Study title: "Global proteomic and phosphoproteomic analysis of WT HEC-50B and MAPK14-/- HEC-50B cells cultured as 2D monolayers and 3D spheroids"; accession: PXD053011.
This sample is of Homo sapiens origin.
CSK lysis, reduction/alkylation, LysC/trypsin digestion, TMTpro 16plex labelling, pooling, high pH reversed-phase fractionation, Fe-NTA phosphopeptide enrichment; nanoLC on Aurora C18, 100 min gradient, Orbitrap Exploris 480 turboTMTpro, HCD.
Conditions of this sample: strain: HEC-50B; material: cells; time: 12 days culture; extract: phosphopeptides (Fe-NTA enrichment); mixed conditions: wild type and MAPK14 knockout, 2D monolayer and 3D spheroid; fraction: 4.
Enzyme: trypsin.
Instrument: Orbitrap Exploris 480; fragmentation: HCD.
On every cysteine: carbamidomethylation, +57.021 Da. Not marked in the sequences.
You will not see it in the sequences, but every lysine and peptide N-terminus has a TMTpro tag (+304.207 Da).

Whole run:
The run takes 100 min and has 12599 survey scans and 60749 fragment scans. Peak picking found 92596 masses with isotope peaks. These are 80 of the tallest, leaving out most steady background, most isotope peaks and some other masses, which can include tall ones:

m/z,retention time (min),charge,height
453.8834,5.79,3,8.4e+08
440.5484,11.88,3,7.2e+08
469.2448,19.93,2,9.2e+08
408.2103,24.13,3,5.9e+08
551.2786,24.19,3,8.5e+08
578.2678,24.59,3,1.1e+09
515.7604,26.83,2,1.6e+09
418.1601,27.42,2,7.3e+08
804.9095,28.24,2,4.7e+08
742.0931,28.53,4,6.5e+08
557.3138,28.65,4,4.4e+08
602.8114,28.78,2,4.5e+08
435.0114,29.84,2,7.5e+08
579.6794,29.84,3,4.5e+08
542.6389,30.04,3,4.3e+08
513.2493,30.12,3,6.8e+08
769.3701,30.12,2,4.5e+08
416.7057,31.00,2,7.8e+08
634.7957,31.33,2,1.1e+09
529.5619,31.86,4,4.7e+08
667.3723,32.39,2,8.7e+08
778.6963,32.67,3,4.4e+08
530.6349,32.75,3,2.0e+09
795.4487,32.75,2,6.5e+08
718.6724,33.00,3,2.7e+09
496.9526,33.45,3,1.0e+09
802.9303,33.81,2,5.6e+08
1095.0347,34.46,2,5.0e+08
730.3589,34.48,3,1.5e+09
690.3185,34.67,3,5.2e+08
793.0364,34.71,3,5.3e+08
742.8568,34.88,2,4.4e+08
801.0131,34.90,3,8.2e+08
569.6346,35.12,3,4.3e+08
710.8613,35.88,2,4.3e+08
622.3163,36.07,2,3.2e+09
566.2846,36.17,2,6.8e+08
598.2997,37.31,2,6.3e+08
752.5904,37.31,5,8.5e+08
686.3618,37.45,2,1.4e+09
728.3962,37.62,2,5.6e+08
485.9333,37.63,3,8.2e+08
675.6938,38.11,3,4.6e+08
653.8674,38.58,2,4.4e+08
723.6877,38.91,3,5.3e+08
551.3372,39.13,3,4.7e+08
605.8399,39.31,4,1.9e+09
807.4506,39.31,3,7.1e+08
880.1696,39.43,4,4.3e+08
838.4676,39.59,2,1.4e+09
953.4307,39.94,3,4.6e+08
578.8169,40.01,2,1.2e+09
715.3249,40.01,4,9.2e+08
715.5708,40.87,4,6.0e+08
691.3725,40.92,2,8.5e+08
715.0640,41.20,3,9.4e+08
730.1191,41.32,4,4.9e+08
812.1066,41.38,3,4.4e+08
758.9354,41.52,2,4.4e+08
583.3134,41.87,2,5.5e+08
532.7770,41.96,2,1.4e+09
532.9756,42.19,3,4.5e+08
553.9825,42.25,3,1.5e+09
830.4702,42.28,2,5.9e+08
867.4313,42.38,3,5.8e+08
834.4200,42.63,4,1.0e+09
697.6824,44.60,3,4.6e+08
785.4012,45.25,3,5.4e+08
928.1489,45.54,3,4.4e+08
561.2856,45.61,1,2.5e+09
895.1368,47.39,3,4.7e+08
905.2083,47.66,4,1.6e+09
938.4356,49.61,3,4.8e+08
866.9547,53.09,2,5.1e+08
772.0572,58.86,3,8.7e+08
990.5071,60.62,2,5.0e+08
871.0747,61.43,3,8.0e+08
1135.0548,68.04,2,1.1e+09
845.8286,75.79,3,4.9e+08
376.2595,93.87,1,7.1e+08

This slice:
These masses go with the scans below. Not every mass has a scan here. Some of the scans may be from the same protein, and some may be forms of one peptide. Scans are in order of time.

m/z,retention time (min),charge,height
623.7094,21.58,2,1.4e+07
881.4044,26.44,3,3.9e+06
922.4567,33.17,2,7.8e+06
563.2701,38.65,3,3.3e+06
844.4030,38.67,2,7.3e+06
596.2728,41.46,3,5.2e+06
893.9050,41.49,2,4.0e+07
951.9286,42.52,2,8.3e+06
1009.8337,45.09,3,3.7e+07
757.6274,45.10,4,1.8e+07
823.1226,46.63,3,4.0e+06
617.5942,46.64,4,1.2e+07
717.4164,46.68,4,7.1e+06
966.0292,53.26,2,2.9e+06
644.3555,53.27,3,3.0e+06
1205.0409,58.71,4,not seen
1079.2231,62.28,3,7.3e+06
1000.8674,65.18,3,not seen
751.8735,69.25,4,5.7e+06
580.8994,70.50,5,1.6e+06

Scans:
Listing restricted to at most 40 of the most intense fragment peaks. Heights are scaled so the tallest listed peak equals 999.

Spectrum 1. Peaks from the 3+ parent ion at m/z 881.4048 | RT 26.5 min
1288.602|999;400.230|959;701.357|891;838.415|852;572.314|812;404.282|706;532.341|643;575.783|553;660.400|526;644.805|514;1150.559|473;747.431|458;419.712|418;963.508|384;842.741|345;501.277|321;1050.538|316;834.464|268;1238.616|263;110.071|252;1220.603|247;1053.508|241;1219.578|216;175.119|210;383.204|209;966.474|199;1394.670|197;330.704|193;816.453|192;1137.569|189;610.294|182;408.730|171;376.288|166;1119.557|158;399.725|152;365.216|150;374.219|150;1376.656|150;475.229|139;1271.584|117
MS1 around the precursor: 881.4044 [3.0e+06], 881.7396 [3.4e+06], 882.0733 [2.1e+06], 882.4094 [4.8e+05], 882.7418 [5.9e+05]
Fragment annotation:
mz,ion
110.071,Imm-H
175.119,y(1)
376.288,a(1)
383.204,y(4)-NH3
400.230,y(4)
404.282,b(1)
419.712,y(8)²⁺
475.229,y(9)-NH3²⁺
501.277,y(5)
532.341,b(2)
572.314,y(6)
575.783,y(11)²⁺
610.294,y(12)-H3PO4²⁺
660.400,b(3)
701.357,y(7)
747.431,b(4)
816.453,b(5)-H2O
834.464,b(5)
838.415,y(8)
963.508,b(6)
966.474,y(9)
1050.538,b(7)
1053.508,y(10)
1119.557,b(8)-H2O
1137.569,b(8)
1150.559,y(11)
1219.578,y(12)-H3PO4
1220.603,b(9)-H2O
1238.616,b(9)
1394.670,b(11)-H3PO4
Ranked matches:
- VQQSSESSTSS[+79.9663]PSQHEATPGAR | 0.99

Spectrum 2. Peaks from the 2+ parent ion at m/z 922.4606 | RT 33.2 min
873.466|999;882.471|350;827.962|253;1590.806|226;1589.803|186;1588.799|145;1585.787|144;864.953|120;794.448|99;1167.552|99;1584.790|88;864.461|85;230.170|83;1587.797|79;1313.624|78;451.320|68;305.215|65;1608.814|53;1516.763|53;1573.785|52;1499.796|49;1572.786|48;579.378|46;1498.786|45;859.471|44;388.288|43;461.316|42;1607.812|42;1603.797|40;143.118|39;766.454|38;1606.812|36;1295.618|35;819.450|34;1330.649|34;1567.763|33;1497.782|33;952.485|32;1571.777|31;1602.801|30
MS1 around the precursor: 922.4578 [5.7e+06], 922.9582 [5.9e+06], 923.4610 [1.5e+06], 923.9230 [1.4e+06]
Fragment annotation:
mz,ion
305.215,intact tag
451.320,y(1)
461.316,b(1)
579.378,y(2)
766.454,a(4)
794.448,b(4)
873.466,precursor-H3PO4²⁺
952.485,y(6)-H3PO4
1167.552,b(8)-H3PO4
1295.618,b(9)-H3PO4
Ranked matches:
- RGFEGSCS[+79.9663]QK | 0.50
- RGFEGS[+79.9663]CSQK | 0.40

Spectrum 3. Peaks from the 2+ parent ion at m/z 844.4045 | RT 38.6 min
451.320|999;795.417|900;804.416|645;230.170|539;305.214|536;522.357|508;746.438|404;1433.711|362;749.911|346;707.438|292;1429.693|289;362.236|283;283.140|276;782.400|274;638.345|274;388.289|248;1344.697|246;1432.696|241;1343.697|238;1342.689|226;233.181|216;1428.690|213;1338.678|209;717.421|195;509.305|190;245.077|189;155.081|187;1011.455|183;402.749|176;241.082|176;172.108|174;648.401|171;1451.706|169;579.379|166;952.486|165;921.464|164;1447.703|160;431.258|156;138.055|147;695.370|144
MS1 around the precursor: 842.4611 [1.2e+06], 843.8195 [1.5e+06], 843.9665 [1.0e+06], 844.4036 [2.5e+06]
Fragment annotation:
mz,ion
305.214,intact tag
362.236,b(1)
451.320,y(1)
509.305,b(2)
579.379,y(2)
638.345,b(3)
648.401,y(3)-H3PO4
695.370,b(4)
782.400,b(5)
795.417,precursor-H3PO4²⁺
952.486,y(6)-H3PO4
1011.455,b(7)-H3PO4
Ranked matches:
- GFEGSCS[+79.9663]QK | 0.99

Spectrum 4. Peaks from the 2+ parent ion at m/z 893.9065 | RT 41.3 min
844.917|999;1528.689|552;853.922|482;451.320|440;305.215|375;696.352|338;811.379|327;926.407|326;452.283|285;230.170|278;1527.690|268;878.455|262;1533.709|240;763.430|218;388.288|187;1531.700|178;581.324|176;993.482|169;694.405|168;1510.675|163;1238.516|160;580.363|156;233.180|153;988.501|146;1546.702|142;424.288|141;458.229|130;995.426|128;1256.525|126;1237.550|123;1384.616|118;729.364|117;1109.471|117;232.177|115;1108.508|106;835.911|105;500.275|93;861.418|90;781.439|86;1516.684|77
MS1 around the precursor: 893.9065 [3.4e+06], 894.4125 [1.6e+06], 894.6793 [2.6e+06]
Fragment annotation:
mz,ion
305.215,intact tag
424.288,a(1)
451.320,y(1)
452.283,b(1)
580.363,y(2)
581.324,b(2)
694.405,y(3)
696.352,b(3)
763.430,y(4)-H3PO4
811.379,b(4)
844.917,precursor-H3PO4²⁺
878.455,y(5)-H3PO4
926.407,b(5)
993.482,y(6)-H3PO4
995.426,b(6)-H3PO4
1108.508,y(7)-H3PO4
1109.471,b(7)-H3PO4
1237.550,y(8)-H3PO4
1238.516,b(8)-H3PO4
Ranked matches:
- FEDDDS[+79.9663]NEK | 0.99

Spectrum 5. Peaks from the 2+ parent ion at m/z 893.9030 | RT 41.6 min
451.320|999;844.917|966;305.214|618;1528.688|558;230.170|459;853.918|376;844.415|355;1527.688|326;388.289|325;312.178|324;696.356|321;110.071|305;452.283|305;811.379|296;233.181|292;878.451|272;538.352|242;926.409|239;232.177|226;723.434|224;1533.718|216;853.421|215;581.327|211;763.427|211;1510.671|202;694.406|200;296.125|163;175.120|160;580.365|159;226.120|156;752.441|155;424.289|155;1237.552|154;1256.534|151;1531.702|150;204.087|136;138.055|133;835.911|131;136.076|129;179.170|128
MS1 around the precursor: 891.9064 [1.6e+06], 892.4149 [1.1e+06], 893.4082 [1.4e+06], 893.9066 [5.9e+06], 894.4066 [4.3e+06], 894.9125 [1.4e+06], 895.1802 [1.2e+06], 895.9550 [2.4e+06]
The same precursor as scan 4 and at about the same time. Recurring here: that scan's b(1), b(2), b(3), b(4), b(5), y(1), y(2) and y(3).
Fragment annotation:
mz,ion
305.214,intact tag
424.289,a(1)
451.320,y(1)
452.283,b(1)
580.365,y(2)
581.327,b(2)
694.406,y(3)
696.356,b(3)
763.427,y(4)-H3PO4
811.379,b(4)
844.917,precursor-H3PO4²⁺
878.451,y(5)-H3PO4
926.409,b(5)
1237.552,y(8)-H3PO4
Ranked matches:
- FEDDDS[+79.9663]NEK | 0.99

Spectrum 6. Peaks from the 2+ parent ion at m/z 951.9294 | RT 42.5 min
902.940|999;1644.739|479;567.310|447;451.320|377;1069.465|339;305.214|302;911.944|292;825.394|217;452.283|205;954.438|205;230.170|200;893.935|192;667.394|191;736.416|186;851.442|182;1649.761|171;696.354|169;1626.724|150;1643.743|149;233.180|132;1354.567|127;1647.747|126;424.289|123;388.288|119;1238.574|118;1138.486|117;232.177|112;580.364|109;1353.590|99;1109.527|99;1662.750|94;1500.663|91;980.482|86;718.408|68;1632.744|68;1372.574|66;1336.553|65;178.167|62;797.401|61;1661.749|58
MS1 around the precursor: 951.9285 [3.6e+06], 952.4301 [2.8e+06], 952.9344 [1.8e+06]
Fragment annotation:
mz,ion
305.214,intact tag
424.289,a(1)
451.320,y(1)
452.283,b(1)
567.310,b(2)
580.364,y(2)
667.394,y(3)
696.354,b(3)
736.416,y(4)-H3PO4
797.401,a(4)
825.394,b(4)
851.442,y(5)-H3PO4
902.940,precursor-H3PO4²⁺
954.438,b(5)
980.482,y(6)-H3PO4
1069.465,b(6)
1109.527,y(7)-H3PO4
1138.486,b(7)-H3PO4
1238.574,y(8)-H3PO4
1336.553,y(8)
1353.590,y(9)-H3PO4
1354.567,b(9)-H3PO4
Ranked matches:
- FDEEEDS[+79.9663]SEK | 0.98

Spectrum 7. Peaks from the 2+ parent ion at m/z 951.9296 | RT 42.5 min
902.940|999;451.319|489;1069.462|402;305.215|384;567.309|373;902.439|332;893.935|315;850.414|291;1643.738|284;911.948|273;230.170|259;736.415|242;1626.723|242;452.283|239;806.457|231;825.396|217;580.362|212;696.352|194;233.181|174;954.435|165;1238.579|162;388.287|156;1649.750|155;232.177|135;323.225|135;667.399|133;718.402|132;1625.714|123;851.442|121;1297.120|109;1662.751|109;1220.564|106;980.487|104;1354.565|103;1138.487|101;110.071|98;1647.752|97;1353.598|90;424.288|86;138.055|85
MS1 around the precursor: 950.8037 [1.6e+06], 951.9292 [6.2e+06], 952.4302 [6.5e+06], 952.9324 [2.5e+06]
The same precursor as scan 6 and at about the same time. Shared peaks include scan 6's b(2), b(3), b(4), b(5), b(6), y(1), y(2) and y(3).
Fragment annotation:
mz,ion
305.215,intact tag
424.288,a(1)
451.319,y(1)
452.283,b(1)
567.309,b(2)
580.362,y(2)
667.399,y(3)
696.352,b(3)
736.415,y(4)-H3PO4
825.396,b(4)
851.442,y(5)-H3PO4
902.940,precursor-H3PO4²⁺
954.435,b(5)
980.487,y(6)-H3PO4
1069.462,b(6)
1138.487,b(7)-H3PO4
1238.579,y(8)-H3PO4
1353.598,y(9)-H3PO4
1354.565,b(9)-H3PO4
Ranked matches:
- FDEEEDS[+79.9663]SEK | 0.90
- FDEEEDSS[+79.9663]EK | 0.10

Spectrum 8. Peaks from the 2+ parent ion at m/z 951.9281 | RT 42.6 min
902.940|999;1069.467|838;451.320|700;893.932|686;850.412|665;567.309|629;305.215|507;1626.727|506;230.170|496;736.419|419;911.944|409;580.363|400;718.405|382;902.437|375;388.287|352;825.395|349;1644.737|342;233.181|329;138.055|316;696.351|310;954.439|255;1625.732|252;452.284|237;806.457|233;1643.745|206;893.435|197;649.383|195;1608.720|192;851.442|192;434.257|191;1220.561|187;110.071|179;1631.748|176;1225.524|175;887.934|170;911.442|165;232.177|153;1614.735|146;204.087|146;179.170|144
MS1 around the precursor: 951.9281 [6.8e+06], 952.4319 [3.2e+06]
The same precursor as scan 6 and at about the same time. A modification may sit on another residue here, which would move the fragments between the two sites. The peaks in common include that scan's b(1), b(2), b(3), b(4), b(5), b(6), y(1) and y(2).
Fragment annotation:
mz,ion
305.215,intact tag
451.320,y(1)
452.284,b(1)
567.309,b(2)
580.363,y(2)
649.383,y(3)-H3PO4
696.351,b(3)
736.419,y(4)-H3PO4
825.395,b(4)
851.442,y(5)-H3PO4
902.940,precursor-H3PO4²⁺
954.439,b(5)
1069.467,b(6)
1225.524,b(8)-H3PO4
Ranked matches:
- FDEEEDSS[+79.9663]EK | 0.95

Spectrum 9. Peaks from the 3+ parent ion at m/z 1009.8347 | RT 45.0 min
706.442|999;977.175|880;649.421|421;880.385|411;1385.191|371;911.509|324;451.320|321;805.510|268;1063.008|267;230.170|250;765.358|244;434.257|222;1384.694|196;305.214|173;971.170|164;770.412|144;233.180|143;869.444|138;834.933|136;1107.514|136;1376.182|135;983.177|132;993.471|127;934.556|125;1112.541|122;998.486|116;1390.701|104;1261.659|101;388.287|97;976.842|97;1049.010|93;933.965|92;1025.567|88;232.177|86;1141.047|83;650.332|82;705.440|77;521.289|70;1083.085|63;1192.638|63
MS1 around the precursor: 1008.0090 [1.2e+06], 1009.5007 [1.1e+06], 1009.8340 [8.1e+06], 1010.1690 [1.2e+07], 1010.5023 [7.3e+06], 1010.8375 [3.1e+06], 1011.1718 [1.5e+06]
Fragment annotation:
mz,ion
305.214,intact tag
434.257,b(1)
451.320,y(1)
521.289,b(2)
649.421,y(3)
650.332,b(3)
706.442,y(4)
765.358,b(4)
770.412,b(8)²⁺
805.510,y(5)
834.933,b(9)²⁺
869.444,b(10)-H3PO4²⁺
880.385,b(5)
933.965,b(11)-H3PO4²⁺
934.556,y(6)
977.175,precursor-H3PO4³⁺
993.471,b(6)
998.486,b(12)-H3PO4²⁺
1025.567,y(13)-H3PO4²⁺
1063.008,b(13)-H3PO4²⁺
1083.085,y(14)-H3PO4²⁺
1107.514,b(7)
1112.541,b(14)-H3PO4²⁺
1141.047,b(15)-H3PO4²⁺
1192.638,y(8)
1261.659,y(9)-H3PO4
1390.701,y(10)-H3PO4
Ranked matches:
- ESEDDLNKES[+79.9663]EEEVGPTK | 0.99

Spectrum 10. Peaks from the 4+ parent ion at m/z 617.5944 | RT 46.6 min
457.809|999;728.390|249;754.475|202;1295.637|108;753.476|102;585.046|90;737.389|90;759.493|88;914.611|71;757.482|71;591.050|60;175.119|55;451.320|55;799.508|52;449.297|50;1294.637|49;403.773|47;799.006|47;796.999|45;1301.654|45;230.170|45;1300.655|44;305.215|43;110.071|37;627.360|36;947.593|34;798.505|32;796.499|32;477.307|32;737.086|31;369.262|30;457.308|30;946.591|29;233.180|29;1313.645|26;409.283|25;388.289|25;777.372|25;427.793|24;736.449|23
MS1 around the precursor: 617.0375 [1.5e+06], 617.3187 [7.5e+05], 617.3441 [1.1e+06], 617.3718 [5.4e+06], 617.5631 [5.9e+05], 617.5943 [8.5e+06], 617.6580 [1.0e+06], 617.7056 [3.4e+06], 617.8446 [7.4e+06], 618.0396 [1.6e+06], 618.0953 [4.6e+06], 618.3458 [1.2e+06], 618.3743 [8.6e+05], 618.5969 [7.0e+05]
Fragment annotation:
mz,ion
175.119,y(1)
305.215,intact tag
369.262,b(1)²⁺
409.283,y(4)²⁺
449.297,y(5)-NH3²⁺
457.809,y(5)²⁺
477.307,b(3)-H3PO4²⁺
627.360,b(7)-H3PO4²⁺
728.390,b(9)-H3PO4²⁺
777.372,b(9)²⁺
914.611,y(5)
Ranked matches:
- KFS[+79.9663]AGGDSDPPLKR | 0.90

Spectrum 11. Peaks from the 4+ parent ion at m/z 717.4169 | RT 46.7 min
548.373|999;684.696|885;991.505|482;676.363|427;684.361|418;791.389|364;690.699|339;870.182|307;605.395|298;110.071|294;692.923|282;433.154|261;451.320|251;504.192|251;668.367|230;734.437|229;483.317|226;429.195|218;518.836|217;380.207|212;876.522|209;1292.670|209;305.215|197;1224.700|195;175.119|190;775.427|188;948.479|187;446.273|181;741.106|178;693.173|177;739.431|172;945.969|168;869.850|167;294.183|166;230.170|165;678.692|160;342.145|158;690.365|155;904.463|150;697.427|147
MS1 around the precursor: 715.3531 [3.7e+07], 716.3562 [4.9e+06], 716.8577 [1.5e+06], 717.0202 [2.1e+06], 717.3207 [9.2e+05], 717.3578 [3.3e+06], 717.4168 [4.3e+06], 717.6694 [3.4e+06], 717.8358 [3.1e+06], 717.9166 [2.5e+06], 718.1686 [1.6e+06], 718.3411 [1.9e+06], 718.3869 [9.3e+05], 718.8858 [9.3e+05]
Fragment annotation:
mz,ion
305.215,intact tag
451.320,y(1)
483.317,b(3)²⁺
518.836,b(4)²⁺
548.373,y(2)
692.923,precursor-H3PO4⁴⁺
693.173,precursor-H3PO4⁴⁺ 13C
739.431,b(8)²⁺
Ranked matches:
- KVEAPETNIDKT[+79.9663]PK | 0.85

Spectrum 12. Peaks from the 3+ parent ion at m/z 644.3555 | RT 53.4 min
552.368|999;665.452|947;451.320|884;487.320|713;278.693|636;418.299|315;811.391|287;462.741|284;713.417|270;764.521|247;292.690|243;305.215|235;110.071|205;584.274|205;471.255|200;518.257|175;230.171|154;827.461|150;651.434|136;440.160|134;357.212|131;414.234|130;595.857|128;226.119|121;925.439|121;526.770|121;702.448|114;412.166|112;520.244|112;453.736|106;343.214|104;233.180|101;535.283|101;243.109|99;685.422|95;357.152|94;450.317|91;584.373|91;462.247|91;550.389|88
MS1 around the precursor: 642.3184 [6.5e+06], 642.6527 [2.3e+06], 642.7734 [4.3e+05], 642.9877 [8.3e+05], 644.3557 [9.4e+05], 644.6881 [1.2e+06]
Fragment annotation:
mz,ion
243.109,int. NQ
305.215,intact tag
357.152,int. NNQ
418.299,b(1)
451.320,y(1)
487.320,b(2)-H3PO4
552.368,y(2)
584.373,b(3)-H3PO4
665.452,y(3)
713.417,b(4)-H3PO4
764.521,y(4)
811.391,b(4)
827.461,b(5)-H3PO4
925.439,b(5)
Ranked matches:
- LS[+79.9663]PENNQVLTK | 0.99

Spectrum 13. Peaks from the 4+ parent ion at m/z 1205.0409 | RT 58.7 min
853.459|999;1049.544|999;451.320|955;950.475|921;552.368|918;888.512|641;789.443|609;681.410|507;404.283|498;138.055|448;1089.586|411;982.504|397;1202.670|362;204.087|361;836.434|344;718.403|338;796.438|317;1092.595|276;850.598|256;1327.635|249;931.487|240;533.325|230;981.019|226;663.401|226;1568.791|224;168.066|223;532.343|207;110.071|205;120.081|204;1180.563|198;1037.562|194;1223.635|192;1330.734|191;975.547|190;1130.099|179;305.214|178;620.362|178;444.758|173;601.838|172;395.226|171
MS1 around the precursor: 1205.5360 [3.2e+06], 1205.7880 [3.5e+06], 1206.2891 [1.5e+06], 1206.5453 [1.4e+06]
Fragment annotation:
mz,ion
110.071,Imm-H
120.081,Imm-F
305.214,intact tag
404.283,b(1)
451.320,y(1)
533.325,b(2)
552.368,y(2)
620.362,b(3)
663.401,y(3)-H2O
681.410,y(3)
796.438,y(4)
836.434,b(5)
853.459,y(5)
931.487,b(15)²⁺
950.475,b(6)
981.019,b(16)²⁺
982.504,y(6)
1037.562,b(17)²⁺
1049.544,b(7)
1130.099,b(19)²⁺
1327.635,y(9)-H3PO4
1568.791,b(12)
Ranked matches:
- VESSENVPSPTHPPVVINAADDDEDDDDQFS[+79.9663]EEGDETK | 0.90

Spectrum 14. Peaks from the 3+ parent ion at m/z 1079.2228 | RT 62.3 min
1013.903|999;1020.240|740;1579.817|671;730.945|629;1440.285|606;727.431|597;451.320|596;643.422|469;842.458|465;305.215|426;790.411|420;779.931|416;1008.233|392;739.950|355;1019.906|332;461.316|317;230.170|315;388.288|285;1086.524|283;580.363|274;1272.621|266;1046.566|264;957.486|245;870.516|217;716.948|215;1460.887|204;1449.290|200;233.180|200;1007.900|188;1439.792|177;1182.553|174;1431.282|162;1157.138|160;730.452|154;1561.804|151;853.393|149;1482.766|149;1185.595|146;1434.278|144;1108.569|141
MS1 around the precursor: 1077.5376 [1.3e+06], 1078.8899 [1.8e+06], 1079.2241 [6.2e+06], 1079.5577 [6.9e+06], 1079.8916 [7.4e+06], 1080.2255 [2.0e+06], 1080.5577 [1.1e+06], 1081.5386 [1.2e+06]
Fragment annotation:
mz,ion
305.215,intact tag
451.320,y(1)
461.316,b(1)
580.363,y(2)
643.422,b(3)-H3PO4
727.431,y(3)
730.452,b(4)-H3PO4
779.931,b(9)-H3PO4²⁺
790.411,y(11)²⁺
842.458,y(4)
957.486,y(5)
1046.566,precursor-H3PO4³⁺
1086.524,y(6)
1185.595,y(7)
1272.621,y(8)
1482.766,y(10)
1561.804,y(11)-H2O
1579.817,y(11)
Ranked matches:
- RLS[+79.9663]SAS[+79.9663]TGKPPLSVEDDFEK | 0.25
- RLS[+79.9663]SAST[+79.9663]GKPPLSVEDDFEK | 0.25
- RLSS[+79.9663]AS[+79.9663]TGKPPLSVEDDFEK | 0.15
- RLSSAS[+79.9663]T[+79.9663]GKPPLSVEDDFEK | 0.15

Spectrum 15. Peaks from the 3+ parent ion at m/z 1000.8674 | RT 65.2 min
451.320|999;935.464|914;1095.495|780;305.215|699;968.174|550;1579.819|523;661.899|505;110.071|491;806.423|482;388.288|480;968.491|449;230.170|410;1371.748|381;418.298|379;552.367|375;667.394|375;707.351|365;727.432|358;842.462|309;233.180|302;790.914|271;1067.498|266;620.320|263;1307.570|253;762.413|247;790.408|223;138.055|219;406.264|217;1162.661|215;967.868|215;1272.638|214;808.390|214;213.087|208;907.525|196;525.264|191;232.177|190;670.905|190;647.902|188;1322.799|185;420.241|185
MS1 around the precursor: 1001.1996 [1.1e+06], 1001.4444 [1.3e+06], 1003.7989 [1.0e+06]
Fragment annotation:
mz,ion
305.215,intact tag
418.298,b(1)
451.320,y(1)
661.899,b(8)-H3PO4²⁺
727.432,y(3)
790.408,y(11)²⁺
790.914,y(11)²⁺ 13C
842.462,y(4)
967.868,precursor-H3PO4³⁺
1272.638,y(8)
1322.799,b(8)-H3PO4
1579.819,y(11)
Ranked matches:
- LSS[+79.9663]ASTGKPPLSVEDDFEK picked at isotope +1 | 0.35
- LSSAS[+79.9663]TGKPPLSVEDDFEK picked at isotope +1 | 0.25
- LS[+79.9663]SASTGKPPLSVEDDFEK picked at isotope +1 | 0.20
- LSSAST[+79.9663]GKPPLSVEDDFEK picked at isotope +1 | 0.05

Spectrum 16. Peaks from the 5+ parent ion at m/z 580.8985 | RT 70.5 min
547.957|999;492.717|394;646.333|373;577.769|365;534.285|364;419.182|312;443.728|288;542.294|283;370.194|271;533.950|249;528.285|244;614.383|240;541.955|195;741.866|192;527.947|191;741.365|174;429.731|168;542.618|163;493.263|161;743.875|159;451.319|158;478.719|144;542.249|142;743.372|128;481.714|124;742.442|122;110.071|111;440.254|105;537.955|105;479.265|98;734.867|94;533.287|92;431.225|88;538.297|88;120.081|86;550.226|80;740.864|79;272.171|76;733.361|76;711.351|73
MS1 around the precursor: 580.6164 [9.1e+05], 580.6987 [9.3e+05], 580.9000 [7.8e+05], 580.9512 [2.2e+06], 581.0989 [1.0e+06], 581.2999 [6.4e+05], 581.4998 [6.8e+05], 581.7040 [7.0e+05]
Fragment annotation:
mz,ion
110.071,Imm-H
120.081,Imm-F
370.194,b(4)-H3PO4²⁺
419.182,b(4)²⁺
431.225,y(8)³⁺
440.254,y(4)²⁺
443.728,b(5)-H3PO4²⁺
451.319,y(1)
492.717,b(5)²⁺
493.263,b(6)-H3PO4²⁺
533.287,y(6)²⁺
542.249,b(6)²⁺
550.226,int. PEGEH
577.769,b(7)²⁺
614.383,y(2)
646.333,y(8)²⁺
742.442,y(3)
Ranked matches:
- S[+79.9663]HNNFVAILDLPEGEHQYK picked at isotope +1 | 0.99

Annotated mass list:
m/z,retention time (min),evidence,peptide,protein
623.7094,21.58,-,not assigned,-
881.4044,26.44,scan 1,VQQSSESSTSS[+79.9663]PSQHEATPGAR,ZC3H11A (or a close relative)
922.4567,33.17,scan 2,RGFEGSCS[+79.9663]QK (site uncertain),HTATSF1
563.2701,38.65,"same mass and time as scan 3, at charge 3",GFEGSCS[+79.9663]QK,HTATSF1
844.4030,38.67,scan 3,GFEGSCS[+79.9663]QK,HTATSF1
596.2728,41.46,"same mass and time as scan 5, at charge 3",FEDDDS[+79.9663]NEK,HTATSF1
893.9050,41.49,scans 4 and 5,FEDDDS[+79.9663]NEK,HTATSF1
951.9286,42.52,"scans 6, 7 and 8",FDEEEDS[+79.9663]SEK,HTATSF1
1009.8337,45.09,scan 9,ESEDDLNKES[+79.9663]EEEVGPTK,HTATSF1
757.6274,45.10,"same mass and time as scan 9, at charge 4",ESEDDLNKES[+79.9663]EEEVGPTK,HTATSF1
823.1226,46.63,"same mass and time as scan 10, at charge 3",KFS[+79.9663]AGGDSDPPLKR,ZC3H11A
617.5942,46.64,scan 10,KFS[+79.9663]AGGDSDPPLKR,ZC3H11A
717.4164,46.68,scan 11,KVEAPETNIDKT[+79.9663]PK,ZC3H11A
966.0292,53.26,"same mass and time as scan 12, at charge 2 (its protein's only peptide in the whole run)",LS[+79.9663]PENNQVLTK,TAF12 (rests on one peptide)
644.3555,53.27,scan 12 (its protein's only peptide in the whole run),LS[+79.9663]PENNQVLTK,TAF12 (rests on one peptide)
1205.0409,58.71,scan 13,VESSENVPSPTHPPVVINAADDDEDDDDQFS[+79.9663]EEGDETK,ZC3H11A
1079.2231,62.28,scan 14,RLS[+79.9663]SAS[+79.9663]TGKPPLSVEDDFEK (only a guess),"ZC3H11A (or a close relative), if the peptide is right"
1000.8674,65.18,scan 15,LSS[+79.9663]ASTGKPPLSVEDDFEK picked at isotope +1 (site uncertain),ZC3H11A (or a close relative)
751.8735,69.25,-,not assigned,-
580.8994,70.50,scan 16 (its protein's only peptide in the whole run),S[+79.9663]HNNFVAILDLPEGEHQYK picked at isotope +1,PRKAB1 (rests on one peptide)

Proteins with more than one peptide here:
- Scans 1, 10, 11, 13 and 15: 5 peptides of Zinc finger CCCH domain-containing protein 11A (ZC3H11A, O75152). These scans cover residues 141-178, 288-301, 310-323, 485-506 and 757-775 of its 810 residues. 2 of the peptides could also come from a close relative. Scan 14 may belong here too.
- Scans 2, 3, 4, 5, 6, 7, 8 and 9: 5 peptides of 17S U2 SnRNP complex component HTATSF1 (HTATSF1, O43719). These scans cover residues 474-483, 520-537, 697-705 and 707-716 of its 755 residues.